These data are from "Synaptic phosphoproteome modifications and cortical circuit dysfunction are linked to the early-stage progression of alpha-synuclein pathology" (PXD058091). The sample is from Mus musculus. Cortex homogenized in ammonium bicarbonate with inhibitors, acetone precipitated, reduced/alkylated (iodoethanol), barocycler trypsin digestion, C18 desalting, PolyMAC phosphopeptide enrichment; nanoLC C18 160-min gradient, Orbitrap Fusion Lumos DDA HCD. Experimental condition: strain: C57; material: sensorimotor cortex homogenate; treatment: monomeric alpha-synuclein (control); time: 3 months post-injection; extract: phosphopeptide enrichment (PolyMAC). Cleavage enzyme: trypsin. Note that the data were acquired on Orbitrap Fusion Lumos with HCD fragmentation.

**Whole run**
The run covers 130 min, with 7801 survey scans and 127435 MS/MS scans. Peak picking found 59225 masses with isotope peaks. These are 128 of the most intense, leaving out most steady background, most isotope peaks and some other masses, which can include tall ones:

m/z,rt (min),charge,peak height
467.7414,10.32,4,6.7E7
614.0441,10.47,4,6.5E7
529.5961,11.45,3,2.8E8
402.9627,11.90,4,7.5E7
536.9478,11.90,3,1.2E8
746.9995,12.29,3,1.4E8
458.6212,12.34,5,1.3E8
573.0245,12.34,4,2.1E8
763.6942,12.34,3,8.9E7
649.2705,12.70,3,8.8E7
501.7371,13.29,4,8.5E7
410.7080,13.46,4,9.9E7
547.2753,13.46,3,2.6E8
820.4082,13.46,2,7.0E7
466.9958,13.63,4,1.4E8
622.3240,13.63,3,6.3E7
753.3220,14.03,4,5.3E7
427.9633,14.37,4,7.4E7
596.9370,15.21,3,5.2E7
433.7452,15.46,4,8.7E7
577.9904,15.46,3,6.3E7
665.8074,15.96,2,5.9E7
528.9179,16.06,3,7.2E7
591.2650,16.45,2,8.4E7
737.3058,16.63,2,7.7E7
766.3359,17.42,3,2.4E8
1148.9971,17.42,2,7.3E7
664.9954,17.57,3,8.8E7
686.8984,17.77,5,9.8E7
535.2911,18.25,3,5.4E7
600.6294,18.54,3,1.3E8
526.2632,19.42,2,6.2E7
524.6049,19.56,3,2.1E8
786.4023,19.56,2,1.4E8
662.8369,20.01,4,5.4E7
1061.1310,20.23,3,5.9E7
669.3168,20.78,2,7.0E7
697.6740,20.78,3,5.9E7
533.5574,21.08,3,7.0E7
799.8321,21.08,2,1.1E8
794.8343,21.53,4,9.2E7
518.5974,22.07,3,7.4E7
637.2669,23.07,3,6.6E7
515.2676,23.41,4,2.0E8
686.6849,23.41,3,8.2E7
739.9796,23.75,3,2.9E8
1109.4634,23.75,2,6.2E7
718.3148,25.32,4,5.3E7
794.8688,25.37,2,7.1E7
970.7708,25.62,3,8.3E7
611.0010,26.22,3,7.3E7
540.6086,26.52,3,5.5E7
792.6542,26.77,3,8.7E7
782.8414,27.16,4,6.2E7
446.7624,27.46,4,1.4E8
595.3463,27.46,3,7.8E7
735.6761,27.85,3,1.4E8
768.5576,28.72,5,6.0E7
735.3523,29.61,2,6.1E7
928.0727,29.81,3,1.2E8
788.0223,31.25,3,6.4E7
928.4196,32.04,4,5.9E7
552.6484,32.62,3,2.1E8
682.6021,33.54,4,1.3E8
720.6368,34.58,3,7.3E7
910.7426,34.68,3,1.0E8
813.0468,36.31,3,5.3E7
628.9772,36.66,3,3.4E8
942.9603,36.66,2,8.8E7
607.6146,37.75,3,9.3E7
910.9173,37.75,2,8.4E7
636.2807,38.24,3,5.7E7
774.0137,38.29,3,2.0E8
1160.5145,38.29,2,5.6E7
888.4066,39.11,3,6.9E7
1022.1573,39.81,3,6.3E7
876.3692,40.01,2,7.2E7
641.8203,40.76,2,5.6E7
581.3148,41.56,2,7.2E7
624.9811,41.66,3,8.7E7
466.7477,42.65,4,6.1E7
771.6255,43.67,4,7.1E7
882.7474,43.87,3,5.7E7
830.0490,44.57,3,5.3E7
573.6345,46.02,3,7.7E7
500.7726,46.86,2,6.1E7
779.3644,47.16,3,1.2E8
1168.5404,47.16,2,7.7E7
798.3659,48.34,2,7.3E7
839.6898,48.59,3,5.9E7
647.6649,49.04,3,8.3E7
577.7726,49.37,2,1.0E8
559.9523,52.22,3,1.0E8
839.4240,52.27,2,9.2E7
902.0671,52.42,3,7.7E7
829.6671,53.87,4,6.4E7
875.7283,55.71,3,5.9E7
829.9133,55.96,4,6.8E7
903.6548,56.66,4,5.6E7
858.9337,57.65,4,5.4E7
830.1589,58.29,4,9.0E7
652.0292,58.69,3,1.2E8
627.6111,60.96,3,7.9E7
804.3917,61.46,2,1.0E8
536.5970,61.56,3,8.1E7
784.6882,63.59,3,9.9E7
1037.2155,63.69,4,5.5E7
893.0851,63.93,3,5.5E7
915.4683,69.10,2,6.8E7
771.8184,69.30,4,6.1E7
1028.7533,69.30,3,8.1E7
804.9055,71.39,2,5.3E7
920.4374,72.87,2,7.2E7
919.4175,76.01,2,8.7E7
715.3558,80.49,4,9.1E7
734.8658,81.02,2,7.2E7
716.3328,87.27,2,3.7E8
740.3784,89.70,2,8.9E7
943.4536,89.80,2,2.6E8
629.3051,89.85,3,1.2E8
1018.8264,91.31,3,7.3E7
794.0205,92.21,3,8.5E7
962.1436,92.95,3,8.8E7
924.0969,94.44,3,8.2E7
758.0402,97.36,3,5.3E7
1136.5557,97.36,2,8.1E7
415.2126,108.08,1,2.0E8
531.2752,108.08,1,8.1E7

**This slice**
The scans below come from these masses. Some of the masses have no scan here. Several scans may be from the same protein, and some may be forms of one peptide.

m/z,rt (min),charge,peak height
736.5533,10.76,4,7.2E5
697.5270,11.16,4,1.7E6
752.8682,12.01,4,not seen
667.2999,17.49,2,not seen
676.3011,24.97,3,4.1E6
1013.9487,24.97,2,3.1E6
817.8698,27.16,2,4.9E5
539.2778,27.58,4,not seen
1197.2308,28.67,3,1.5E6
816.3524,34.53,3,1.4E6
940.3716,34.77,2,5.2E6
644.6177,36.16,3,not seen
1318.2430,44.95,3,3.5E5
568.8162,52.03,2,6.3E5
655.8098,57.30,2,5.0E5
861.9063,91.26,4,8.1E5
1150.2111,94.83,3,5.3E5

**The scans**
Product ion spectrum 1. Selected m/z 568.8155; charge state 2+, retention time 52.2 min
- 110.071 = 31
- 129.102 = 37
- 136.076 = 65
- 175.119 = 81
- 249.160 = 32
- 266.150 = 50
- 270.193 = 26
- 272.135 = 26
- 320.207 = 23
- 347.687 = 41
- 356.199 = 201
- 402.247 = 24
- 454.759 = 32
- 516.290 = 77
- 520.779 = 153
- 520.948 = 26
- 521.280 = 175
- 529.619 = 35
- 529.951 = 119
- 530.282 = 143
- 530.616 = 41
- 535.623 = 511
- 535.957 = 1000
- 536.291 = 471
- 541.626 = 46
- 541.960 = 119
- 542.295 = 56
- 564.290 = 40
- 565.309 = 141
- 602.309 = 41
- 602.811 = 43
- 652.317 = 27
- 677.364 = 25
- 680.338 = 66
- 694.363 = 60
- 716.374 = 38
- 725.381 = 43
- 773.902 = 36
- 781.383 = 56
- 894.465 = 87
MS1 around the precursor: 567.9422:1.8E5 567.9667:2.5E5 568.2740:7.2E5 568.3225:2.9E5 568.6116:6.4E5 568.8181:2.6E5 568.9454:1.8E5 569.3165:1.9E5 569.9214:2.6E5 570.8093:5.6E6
First choice: LDPTTTTFLK
Certainty: 0.60
Close rivals: SSRKSTSLNR at M+1 0.15
The fragments do not clearly separate these candidates.
From: Protein NDRG4 (Ndrg4, Q8BTG7), if the peptide is right
Fragment assignments for the first candidate:
mz,ion
129.102,y1-18
454.759,y8^2

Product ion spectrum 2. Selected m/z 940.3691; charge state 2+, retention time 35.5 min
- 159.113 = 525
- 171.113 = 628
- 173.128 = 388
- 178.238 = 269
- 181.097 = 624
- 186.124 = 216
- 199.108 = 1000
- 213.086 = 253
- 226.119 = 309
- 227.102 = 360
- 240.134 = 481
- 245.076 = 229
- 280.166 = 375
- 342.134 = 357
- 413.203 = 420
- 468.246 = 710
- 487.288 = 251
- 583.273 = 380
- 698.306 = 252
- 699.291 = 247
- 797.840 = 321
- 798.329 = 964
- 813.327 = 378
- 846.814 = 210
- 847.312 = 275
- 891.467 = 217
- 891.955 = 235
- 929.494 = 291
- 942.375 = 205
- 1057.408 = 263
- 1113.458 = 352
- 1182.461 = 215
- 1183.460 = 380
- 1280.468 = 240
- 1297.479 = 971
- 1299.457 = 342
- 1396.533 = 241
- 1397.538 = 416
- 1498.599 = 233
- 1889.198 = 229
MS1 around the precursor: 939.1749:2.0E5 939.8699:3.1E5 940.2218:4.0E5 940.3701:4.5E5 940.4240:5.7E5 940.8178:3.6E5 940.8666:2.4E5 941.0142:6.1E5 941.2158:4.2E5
First choice: SVPTVDS(ph)GNEDDDSSFK at M+1
Certainty: 0.95
From: Eukaryotic translation initiation factor 5B (Eif5b, Q05D44)
Fragment assignments:
mz,ion
159.113,a2
413.203,internal PTVD
468.246,y4
583.273,y5
698.306,y6
797.840,y15-98^2
813.327,y7
846.814,y15^2
847.312,y15^2 13C
942.375,y8
1182.461,y11-98
1183.460,y11-98 13C
1297.479,y12-98
1396.533,y13-98
1397.538,y13-98 13C

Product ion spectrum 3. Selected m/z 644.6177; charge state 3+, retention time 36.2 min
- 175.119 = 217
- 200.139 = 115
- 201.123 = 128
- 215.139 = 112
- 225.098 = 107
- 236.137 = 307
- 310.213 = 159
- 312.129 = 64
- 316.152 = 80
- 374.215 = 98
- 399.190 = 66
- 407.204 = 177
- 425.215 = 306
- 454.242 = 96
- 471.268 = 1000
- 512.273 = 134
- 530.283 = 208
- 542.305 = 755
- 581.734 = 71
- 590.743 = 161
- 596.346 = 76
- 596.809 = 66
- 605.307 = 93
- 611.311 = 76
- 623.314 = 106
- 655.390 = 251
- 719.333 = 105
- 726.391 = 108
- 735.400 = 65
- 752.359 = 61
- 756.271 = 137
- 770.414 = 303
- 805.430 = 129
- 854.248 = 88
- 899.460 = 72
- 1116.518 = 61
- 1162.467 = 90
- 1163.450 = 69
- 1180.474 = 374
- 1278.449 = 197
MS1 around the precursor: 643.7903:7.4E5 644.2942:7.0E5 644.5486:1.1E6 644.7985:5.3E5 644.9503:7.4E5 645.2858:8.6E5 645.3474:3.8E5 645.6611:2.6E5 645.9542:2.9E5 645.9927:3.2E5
First choice: none found

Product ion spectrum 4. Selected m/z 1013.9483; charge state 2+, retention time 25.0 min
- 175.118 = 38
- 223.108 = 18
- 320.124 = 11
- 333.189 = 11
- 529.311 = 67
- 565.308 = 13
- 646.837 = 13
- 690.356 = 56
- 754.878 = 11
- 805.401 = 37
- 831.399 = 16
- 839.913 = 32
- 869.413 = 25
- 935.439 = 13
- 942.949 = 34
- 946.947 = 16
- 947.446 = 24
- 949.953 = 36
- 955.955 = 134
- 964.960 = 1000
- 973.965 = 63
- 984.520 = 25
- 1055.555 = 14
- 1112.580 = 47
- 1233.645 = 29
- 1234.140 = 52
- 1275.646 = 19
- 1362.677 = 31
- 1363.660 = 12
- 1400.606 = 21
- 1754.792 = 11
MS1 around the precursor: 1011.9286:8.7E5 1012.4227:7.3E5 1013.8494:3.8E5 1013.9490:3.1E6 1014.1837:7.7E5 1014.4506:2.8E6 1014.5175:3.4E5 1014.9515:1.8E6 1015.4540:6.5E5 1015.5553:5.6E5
First choice: SYS(ph)TESYGASQTRPVSAR
Certainty: 0.95
From: Leucine-rich repeat-containing protein 7 (Lrrc7, Q80TE7)
Fragment assignments:
mz,ion
175.118,y1
223.108,a2
320.124,b3-98
333.189,y3
529.311,y5
565.308,y11^2
646.837,y12^2
690.356,y13^2
754.878,y14^2
805.401,y15^2
839.913,y16-98^2
964.960,prec-98^2
984.520,y9-17
1055.555,y10-17
1112.580,y11-17
1275.646,y12-17
1362.677,y13-17
1400.606,b13-98
1754.792,b17-98

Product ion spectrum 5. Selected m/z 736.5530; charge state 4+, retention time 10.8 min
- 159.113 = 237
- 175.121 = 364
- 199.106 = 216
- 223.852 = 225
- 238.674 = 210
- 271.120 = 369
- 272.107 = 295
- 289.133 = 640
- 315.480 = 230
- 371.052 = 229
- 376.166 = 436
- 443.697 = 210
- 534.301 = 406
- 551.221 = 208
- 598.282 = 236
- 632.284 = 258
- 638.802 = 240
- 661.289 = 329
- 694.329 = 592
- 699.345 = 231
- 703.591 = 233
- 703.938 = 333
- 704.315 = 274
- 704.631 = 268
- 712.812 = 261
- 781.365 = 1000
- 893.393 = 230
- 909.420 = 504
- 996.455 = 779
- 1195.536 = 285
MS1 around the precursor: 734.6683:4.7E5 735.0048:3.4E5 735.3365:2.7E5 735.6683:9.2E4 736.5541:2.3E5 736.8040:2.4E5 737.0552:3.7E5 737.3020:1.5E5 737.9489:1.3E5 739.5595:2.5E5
First choice: C(cam)KSPTSDHVN(deam)GHC(cam)T(ph)SPTSQSC(cam)SSGKR
Certainty: 0.45
Close rivals: C(cam)KSPTSDHVNGHC(cam)TS(ph)PTSQSC(cam)SSGKR at M+1 0.25
From: Syntaxin-binding protein 5-like (Stxbp5l, Q5DQR4), if the peptide is right
Fragment assignments for the first candidate:
mz,ion
175.121,y1
271.120,b2-18
272.107,b2-17
289.133,b2
376.166,b3
534.301,y5
632.284,y12-18^2
661.289,b6
694.329,y6
781.365,y7
909.420,y8
996.455,y9

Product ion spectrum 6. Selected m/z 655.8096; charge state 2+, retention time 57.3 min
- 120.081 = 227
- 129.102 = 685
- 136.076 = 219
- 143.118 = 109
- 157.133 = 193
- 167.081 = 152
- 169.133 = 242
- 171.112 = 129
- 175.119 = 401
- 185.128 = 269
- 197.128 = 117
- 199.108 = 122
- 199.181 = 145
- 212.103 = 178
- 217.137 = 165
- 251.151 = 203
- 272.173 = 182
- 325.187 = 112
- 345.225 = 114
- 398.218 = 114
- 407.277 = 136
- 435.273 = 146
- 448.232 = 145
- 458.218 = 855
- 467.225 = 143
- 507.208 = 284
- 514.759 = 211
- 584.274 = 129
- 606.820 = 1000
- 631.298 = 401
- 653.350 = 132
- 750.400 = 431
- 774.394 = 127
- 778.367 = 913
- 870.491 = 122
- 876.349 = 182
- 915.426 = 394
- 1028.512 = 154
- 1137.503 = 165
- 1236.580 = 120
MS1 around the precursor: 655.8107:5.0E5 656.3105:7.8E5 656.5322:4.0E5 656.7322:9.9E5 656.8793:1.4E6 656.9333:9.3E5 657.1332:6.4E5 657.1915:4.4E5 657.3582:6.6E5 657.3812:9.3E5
First choice: ALLHFNS(ph)IC(cam)R
Certainty: 0.99
From: F-box only protein 41 (Fbxo41, Q6NS60)
Fragment assignments:
mz,ion
120.081,F immonium
157.133,a2
175.119,y1
185.128,b2
251.151,internal LH
398.218,internal LHF
407.277,a4
435.273,b4
448.232,y3
458.218,y7-98^2
507.208,y7^2
514.759,y8-98^2
606.820,prec-98^2
631.298,y5-98
778.367,y6-98
876.349,y6
915.426,y7-98
1028.512,y8-98

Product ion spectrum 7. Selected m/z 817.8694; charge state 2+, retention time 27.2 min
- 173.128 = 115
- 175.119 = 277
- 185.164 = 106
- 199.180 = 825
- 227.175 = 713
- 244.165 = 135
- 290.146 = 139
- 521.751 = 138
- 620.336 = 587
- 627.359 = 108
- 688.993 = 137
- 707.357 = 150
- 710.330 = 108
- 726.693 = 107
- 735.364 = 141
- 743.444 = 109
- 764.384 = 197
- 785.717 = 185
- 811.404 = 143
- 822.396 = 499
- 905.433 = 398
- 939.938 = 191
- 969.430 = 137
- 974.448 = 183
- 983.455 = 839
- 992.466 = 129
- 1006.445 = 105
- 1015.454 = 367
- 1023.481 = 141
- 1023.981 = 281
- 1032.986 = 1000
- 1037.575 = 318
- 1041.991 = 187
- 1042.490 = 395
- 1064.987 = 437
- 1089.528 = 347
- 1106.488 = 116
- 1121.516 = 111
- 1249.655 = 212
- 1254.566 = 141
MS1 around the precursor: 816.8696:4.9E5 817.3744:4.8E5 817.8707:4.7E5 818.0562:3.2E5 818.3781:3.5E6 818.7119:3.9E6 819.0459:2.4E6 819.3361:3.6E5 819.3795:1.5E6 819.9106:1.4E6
First choice: S(ph)LSGSTNTVSSEGVTK at M+1
Certainty: 0.35
Close rivals: SLSGSTNT(ph)VSSEGVTK at M+1 0.05; SLSGS(ph)TNTVSSEGVTK at M+1 0.05
Too few site-determining ions to place the modification firmly.
From: Syntaxin-binding protein 5-like (Stxbp5l, Q5DQR4), if the peptide is right
Fragment assignments for the first candidate:
mz,ion
620.336,y6
707.357,y7

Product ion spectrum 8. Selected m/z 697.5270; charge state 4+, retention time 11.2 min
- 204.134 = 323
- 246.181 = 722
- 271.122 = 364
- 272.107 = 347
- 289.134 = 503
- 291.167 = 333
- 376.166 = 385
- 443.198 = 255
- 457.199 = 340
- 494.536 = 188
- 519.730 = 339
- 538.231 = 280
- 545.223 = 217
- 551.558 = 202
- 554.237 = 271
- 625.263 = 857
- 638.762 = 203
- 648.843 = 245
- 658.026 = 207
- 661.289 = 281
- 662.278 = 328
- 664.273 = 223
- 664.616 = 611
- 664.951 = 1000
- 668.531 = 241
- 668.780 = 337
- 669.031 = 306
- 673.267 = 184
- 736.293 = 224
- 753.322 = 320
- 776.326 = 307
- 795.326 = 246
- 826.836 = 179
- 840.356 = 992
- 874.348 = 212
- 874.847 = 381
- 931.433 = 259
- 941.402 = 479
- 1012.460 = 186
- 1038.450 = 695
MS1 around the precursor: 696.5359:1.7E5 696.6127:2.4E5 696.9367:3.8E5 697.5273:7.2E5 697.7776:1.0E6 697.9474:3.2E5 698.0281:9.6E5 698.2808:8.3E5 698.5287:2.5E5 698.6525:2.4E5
First choice: C(cam)KSPTSDHVN(deam)GHC(cam)T(ph)SPTSQSC(cam)SSGK
Certainty: 0.50
Close rivals: C(cam)KSPTSDHVNGHC(cam)TS(ph)PTSQSC(cam)SSGK at M+1 0.40
From: Syntaxin-binding protein 5-like (Stxbp5l, Q5DQR4)
Fragment assignments for the first candidate:
mz,ion
204.134,y2
271.122,b2-18
272.107,b2-17
289.134,b2
291.167,y3
376.166,b3
457.199,b8^2
494.536,b13^3
519.730,y10^2
538.231,y5
554.237,y11-18^2
625.263,y6
736.293,y7-17
753.322,y7
776.326,b7
840.356,y8
941.402,y9
1012.460,b9
1038.450,y10

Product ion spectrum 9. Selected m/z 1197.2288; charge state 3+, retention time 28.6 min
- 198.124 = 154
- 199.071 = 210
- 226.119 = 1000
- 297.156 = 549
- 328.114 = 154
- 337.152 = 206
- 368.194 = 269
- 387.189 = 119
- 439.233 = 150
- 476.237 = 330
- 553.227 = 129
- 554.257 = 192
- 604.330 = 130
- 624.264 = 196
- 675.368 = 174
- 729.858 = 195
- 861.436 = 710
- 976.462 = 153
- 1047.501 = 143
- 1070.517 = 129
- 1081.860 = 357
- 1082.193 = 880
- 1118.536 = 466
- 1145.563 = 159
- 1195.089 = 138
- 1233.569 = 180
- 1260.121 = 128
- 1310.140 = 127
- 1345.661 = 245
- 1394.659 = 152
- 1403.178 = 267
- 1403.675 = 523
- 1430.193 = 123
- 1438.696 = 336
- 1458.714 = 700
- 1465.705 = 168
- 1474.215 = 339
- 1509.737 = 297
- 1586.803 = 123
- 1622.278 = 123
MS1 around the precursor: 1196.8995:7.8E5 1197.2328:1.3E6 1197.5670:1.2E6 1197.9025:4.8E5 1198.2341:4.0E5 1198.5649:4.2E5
First choice: EWGESLRAM(ox)PSGKSWSVNLDQLLAS(ph)VGYQQR at M+1
Certainty: 0.15
Close rivals: EWGESLRAM(ox)PSGKSWSVN(deam)LDQLLASVGY(ph)QQR 0.15
From: PDZ domain-containing protein 2 (Pdzd2, E9Q1M1), if the peptide is right
Fragment assignments for the first candidate:
mz,ion
1586.803,y14-98

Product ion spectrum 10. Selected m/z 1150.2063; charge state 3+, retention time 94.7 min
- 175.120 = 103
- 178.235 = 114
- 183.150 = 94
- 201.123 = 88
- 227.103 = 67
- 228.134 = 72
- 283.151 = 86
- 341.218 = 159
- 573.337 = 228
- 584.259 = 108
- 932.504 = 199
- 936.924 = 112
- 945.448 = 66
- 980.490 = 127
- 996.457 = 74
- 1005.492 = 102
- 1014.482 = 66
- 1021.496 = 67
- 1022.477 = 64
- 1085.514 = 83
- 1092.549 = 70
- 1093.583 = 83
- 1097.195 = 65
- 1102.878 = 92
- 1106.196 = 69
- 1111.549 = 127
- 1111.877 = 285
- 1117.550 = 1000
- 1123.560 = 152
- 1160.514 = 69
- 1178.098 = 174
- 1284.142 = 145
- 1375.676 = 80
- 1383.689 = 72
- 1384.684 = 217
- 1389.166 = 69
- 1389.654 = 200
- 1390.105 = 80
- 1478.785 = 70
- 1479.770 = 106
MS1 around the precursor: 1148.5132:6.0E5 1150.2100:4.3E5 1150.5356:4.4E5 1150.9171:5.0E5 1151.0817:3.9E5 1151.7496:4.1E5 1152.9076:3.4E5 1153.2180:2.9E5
First choice: RGS(ph)WDSLPDTSSTDRLDSVSIGSFLDTVTPR at M+1
Certainty: 0.55
From: Leucine rich adaptor protein 1 (Lurap1, Q9D6I9), if the peptide is right
Fragment assignments:
mz,ion
175.120,y1
228.134,y4-17^2
283.151,b3-98
573.337,y5
584.259,b5-98
996.457,b9-98
1092.549,y10
1383.689,y26^2
1389.166,b26-98^2
1478.785,y14

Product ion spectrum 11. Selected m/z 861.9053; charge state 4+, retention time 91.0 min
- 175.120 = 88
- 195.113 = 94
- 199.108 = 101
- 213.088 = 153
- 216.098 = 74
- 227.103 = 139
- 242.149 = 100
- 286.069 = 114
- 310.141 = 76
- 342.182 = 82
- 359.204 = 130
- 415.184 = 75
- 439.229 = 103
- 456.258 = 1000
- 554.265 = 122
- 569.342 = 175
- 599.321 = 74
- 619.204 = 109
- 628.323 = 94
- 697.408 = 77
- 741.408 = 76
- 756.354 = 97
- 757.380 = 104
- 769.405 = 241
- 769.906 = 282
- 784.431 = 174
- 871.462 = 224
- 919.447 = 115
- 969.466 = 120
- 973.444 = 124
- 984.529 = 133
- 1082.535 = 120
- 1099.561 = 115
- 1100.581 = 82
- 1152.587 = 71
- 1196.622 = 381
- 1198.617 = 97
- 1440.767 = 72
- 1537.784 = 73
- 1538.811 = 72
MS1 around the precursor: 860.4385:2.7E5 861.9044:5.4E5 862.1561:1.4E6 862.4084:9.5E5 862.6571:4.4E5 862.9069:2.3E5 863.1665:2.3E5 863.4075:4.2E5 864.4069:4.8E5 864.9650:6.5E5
First choice: LQC(cam)DVEDIIT(ph)PEPETSPPFPDLSSQLPPSR
Certainty: 0.50
Close rivals: LQC(cam)DVEDIITPEPETS(ph)PPFPDLSSQLPPSR 0.35; LQC(cam)DVEDIITPEPET(ph)SPPFPDLSSQLPPSR 0.05
Too few site-determining ions to place the modification firmly.
From: Syntaxin-binding protein 5-like (Stxbp5l, Q5DQR4)
Fragment assignments for the first candidate:
mz,ion
175.120,y1
195.113,internal PP
199.108,internal PE-28
213.088,internal PD
216.098,internal SQ
227.103,internal PE
242.149,b2
342.182,y3-17
359.204,y3
415.184,internal PETS
439.229,y4-17
456.258,y4
554.265,internal PPFPD
569.342,y5
697.408,y6
769.405,y14^2
769.906,y14^2 13C
784.431,y7
871.462,y8
919.447,y17-17^2
973.444,b8
984.529,y9
1082.535,y10-17
1099.561,y10
1196.622,y11
1440.767,y13
1537.784,y14

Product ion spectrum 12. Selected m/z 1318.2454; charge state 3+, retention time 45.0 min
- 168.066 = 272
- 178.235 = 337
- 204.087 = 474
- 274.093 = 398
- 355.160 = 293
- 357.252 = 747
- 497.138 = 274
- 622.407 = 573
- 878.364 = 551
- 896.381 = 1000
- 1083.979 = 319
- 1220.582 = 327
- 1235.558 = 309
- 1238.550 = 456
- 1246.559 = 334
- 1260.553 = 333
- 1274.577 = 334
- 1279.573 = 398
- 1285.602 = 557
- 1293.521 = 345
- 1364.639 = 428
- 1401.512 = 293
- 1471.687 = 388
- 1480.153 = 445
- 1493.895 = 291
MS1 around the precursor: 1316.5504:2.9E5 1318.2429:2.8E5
First choice: EKEDAHADPEIQPMKEDDGTFGEYS(ph)DAEDHKPLK at M+1
Certainty: 0.35
Close rivals: EKEDAHADPEIQPMKEDDGTFGEY(ph)SDAEDHKPLK at M+1 0.15; EKEDAHADPEIQPMKEDDGT(ph)FGEYSDAEDHKPLK at M+1 0.10
Too few site-determining ions to place the modification firmly.
From: Neuronal cell adhesion molecule (Nrcam, Q810U4), if the peptide is right
Fragment assignments for the first candidate:
mz,ion
357.252,y3
622.407,y5
878.364,b8-18
896.381,b8
1235.558,b11
1480.153,y25^2

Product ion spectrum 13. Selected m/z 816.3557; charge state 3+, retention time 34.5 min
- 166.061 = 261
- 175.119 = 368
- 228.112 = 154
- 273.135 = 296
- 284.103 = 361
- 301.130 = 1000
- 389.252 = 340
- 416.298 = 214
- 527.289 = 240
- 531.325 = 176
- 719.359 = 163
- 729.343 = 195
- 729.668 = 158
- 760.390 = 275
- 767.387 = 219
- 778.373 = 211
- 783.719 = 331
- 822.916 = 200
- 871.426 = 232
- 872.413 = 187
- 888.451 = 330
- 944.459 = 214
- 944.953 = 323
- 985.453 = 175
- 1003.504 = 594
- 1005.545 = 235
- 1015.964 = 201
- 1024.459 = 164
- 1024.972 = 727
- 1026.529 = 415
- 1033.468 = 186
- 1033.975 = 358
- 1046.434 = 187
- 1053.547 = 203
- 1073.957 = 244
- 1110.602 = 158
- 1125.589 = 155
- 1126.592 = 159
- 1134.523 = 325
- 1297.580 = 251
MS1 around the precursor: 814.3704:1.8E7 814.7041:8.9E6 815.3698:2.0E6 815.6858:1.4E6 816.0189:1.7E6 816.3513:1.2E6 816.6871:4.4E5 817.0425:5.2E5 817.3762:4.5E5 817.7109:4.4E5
First choice: YHC(cam)ENPASC(cam)RSPTLS(ph)TDTLR at M+2
Certainty: 0.20
Close rivals: YHC(cam)ENPASC(cam)RS(ph)PTLSTDTLR at M+2 0.10; YHC(cam)ENPASC(cam)RSPTLST(ph)DTLR at M+2 0.05; YHC(cam)ENPASC(cam)RSPT(ph)LSTDTLR at M+2 0.05
Too few site-determining ions to place the modification firmly.
From: IQ motif and SEC7 domain-containing protein 3 (Iqsec3, Q3TES0), if the peptide is right
Fragment assignments for the first candidate:
mz,ion
175.119,y1
273.135,a2
301.130,b2
389.252,y3

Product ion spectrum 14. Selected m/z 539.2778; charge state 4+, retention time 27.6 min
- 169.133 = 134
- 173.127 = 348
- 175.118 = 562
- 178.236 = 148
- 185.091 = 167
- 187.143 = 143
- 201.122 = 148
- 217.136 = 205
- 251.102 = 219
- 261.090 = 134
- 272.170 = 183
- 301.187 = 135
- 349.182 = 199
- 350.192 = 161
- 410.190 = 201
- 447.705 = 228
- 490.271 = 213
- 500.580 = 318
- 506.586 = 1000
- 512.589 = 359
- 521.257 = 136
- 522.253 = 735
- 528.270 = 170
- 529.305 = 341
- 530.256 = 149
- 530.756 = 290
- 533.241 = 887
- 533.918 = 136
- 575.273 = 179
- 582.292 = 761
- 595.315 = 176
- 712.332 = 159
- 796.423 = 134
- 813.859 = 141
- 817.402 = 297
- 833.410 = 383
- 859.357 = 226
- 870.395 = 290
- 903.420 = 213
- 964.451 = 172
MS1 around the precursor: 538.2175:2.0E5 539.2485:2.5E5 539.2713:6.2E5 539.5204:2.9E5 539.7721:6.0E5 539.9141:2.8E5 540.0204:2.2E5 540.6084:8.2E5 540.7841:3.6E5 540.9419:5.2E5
First choice: MLYRDC(cam)ARPPPPPLQADR at M+1
Certainty: 0.50
From: HECT domain E3 ubiquitin protein ligase 4 (Hectd4, E9Q2E4), if the peptide is right
Fragment assignments:
mz,ion
175.118,y1
217.136,a2
350.192,y6^2
796.423,y7

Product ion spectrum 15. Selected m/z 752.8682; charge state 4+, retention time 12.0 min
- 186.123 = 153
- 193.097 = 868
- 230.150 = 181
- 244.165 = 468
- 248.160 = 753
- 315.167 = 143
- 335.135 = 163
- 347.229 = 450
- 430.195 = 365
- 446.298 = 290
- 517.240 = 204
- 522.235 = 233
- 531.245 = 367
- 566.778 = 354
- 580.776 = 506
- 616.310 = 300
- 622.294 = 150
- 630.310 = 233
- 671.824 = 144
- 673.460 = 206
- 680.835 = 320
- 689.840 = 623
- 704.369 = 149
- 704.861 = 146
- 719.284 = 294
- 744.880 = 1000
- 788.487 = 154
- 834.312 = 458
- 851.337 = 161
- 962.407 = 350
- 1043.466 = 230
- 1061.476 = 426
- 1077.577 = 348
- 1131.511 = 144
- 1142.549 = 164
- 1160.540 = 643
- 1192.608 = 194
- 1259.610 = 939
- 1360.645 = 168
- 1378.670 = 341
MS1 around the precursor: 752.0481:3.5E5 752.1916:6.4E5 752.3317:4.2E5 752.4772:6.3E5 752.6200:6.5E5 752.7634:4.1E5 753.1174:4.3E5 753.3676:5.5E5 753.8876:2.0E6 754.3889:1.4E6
First choice: unknown

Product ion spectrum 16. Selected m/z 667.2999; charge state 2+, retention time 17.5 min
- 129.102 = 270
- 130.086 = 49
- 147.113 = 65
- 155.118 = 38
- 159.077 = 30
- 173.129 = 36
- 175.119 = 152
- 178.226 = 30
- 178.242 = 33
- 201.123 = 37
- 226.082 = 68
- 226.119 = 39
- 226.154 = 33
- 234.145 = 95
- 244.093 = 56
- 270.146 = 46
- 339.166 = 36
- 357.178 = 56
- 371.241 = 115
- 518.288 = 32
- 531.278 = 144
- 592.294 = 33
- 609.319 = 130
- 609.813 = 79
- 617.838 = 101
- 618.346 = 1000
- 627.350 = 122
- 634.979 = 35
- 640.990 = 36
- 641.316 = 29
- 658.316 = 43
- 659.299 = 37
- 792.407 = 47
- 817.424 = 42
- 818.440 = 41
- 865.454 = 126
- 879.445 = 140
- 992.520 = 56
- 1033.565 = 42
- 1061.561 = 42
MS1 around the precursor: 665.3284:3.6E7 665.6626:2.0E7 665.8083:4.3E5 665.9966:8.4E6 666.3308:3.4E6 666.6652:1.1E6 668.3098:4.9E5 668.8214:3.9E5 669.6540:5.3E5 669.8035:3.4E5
First choice: SSS(ph)ISSIDKDSK
Certainty: 0.85
Close rivals: S(ph)SSISSIDKDSK 0.10
Too few site-determining ions to place the modification firmly.
From: Syntaxin-binding protein 5-like (Stxbp5l, Q5DQR4)
Fragment assignments for the first candidate:
mz,ion
129.102,y1-18
130.086,y1-17
147.113,y1
234.145,y2
244.093,b3-98
357.178,b4-98
531.278,y10-98^2
592.294,y5
792.407,y7
879.445,y8
992.520,y9

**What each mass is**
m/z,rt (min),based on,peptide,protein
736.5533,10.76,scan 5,C(cam)KSPTSDHVN(deam)GHC(cam)T(ph)SPTSQSC(cam)SSGKR (only a guess),"Stxbp5l, if the peptide is right"
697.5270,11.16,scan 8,C(cam)KSPTSDHVN(deam)GHC(cam)T(ph)SPTSQSC(cam)SSGK (modification uncertain),Stxbp5l
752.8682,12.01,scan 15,unlabelled,-
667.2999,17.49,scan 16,SSS(ph)ISSIDKDSK (site uncertain),Stxbp5l
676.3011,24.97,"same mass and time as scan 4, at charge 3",SYS(ph)TESYGASQTRPVSAR,Lrrc7
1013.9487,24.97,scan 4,SYS(ph)TESYGASQTRPVSAR,Lrrc7
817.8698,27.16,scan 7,S(ph)LSGSTNTVSSEGVTK at M+1 (only a guess),"Stxbp5l, if the peptide is right"
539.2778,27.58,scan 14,MLYRDC(cam)ARPPPPPLQADR at M+1 (only a guess),"Hectd4, if the peptide is right"
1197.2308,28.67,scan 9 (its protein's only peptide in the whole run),EWGESLRAM(ox)PSGKSWSVNLDQLLAS(ph)VGYQQR at M+1 (only a guess),"Pdzd2, if the peptide is right (rests on one peptide)"
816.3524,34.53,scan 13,YHC(cam)ENPASC(cam)RSPTLS(ph)TDTLR at M+2 (only a guess),"Iqsec3, if the peptide is right"
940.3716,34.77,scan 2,SVPTVDS(ph)GNEDDDSSFK at M+1,Eif5b
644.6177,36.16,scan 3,unlabelled,-
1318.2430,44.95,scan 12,EKEDAHADPEIQPMKEDDGTFGEYS(ph)DAEDHKPLK at M+1 (only a guess),"Nrcam, if the peptide is right"
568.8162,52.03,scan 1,LDPTTTTFLK (uncertain),"Ndrg4, if the peptide is right"
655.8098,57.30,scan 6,ALLHFNS(ph)IC(cam)R,Fbxo41
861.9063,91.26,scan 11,LQC(cam)DVEDIIT(ph)PEPETSPPFPDLSSQLPPSR (site uncertain),Stxbp5l
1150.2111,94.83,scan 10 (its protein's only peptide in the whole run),RGS(ph)WDSLPDTSSTDRLDSVSIGSFLDTVTPR at M+1 (uncertain),"Lurap1, if the peptide is right (rests on one peptide)"

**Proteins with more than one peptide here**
- Scans 8, 11 and 16: 3 peptides of Syntaxin-binding protein 5-like (Stxbp5l, Q5DQR4). These scans cover residues 558-587, 743-767 and 817-828 of its 1185 residues. Scans 5 and 7 may belong here too.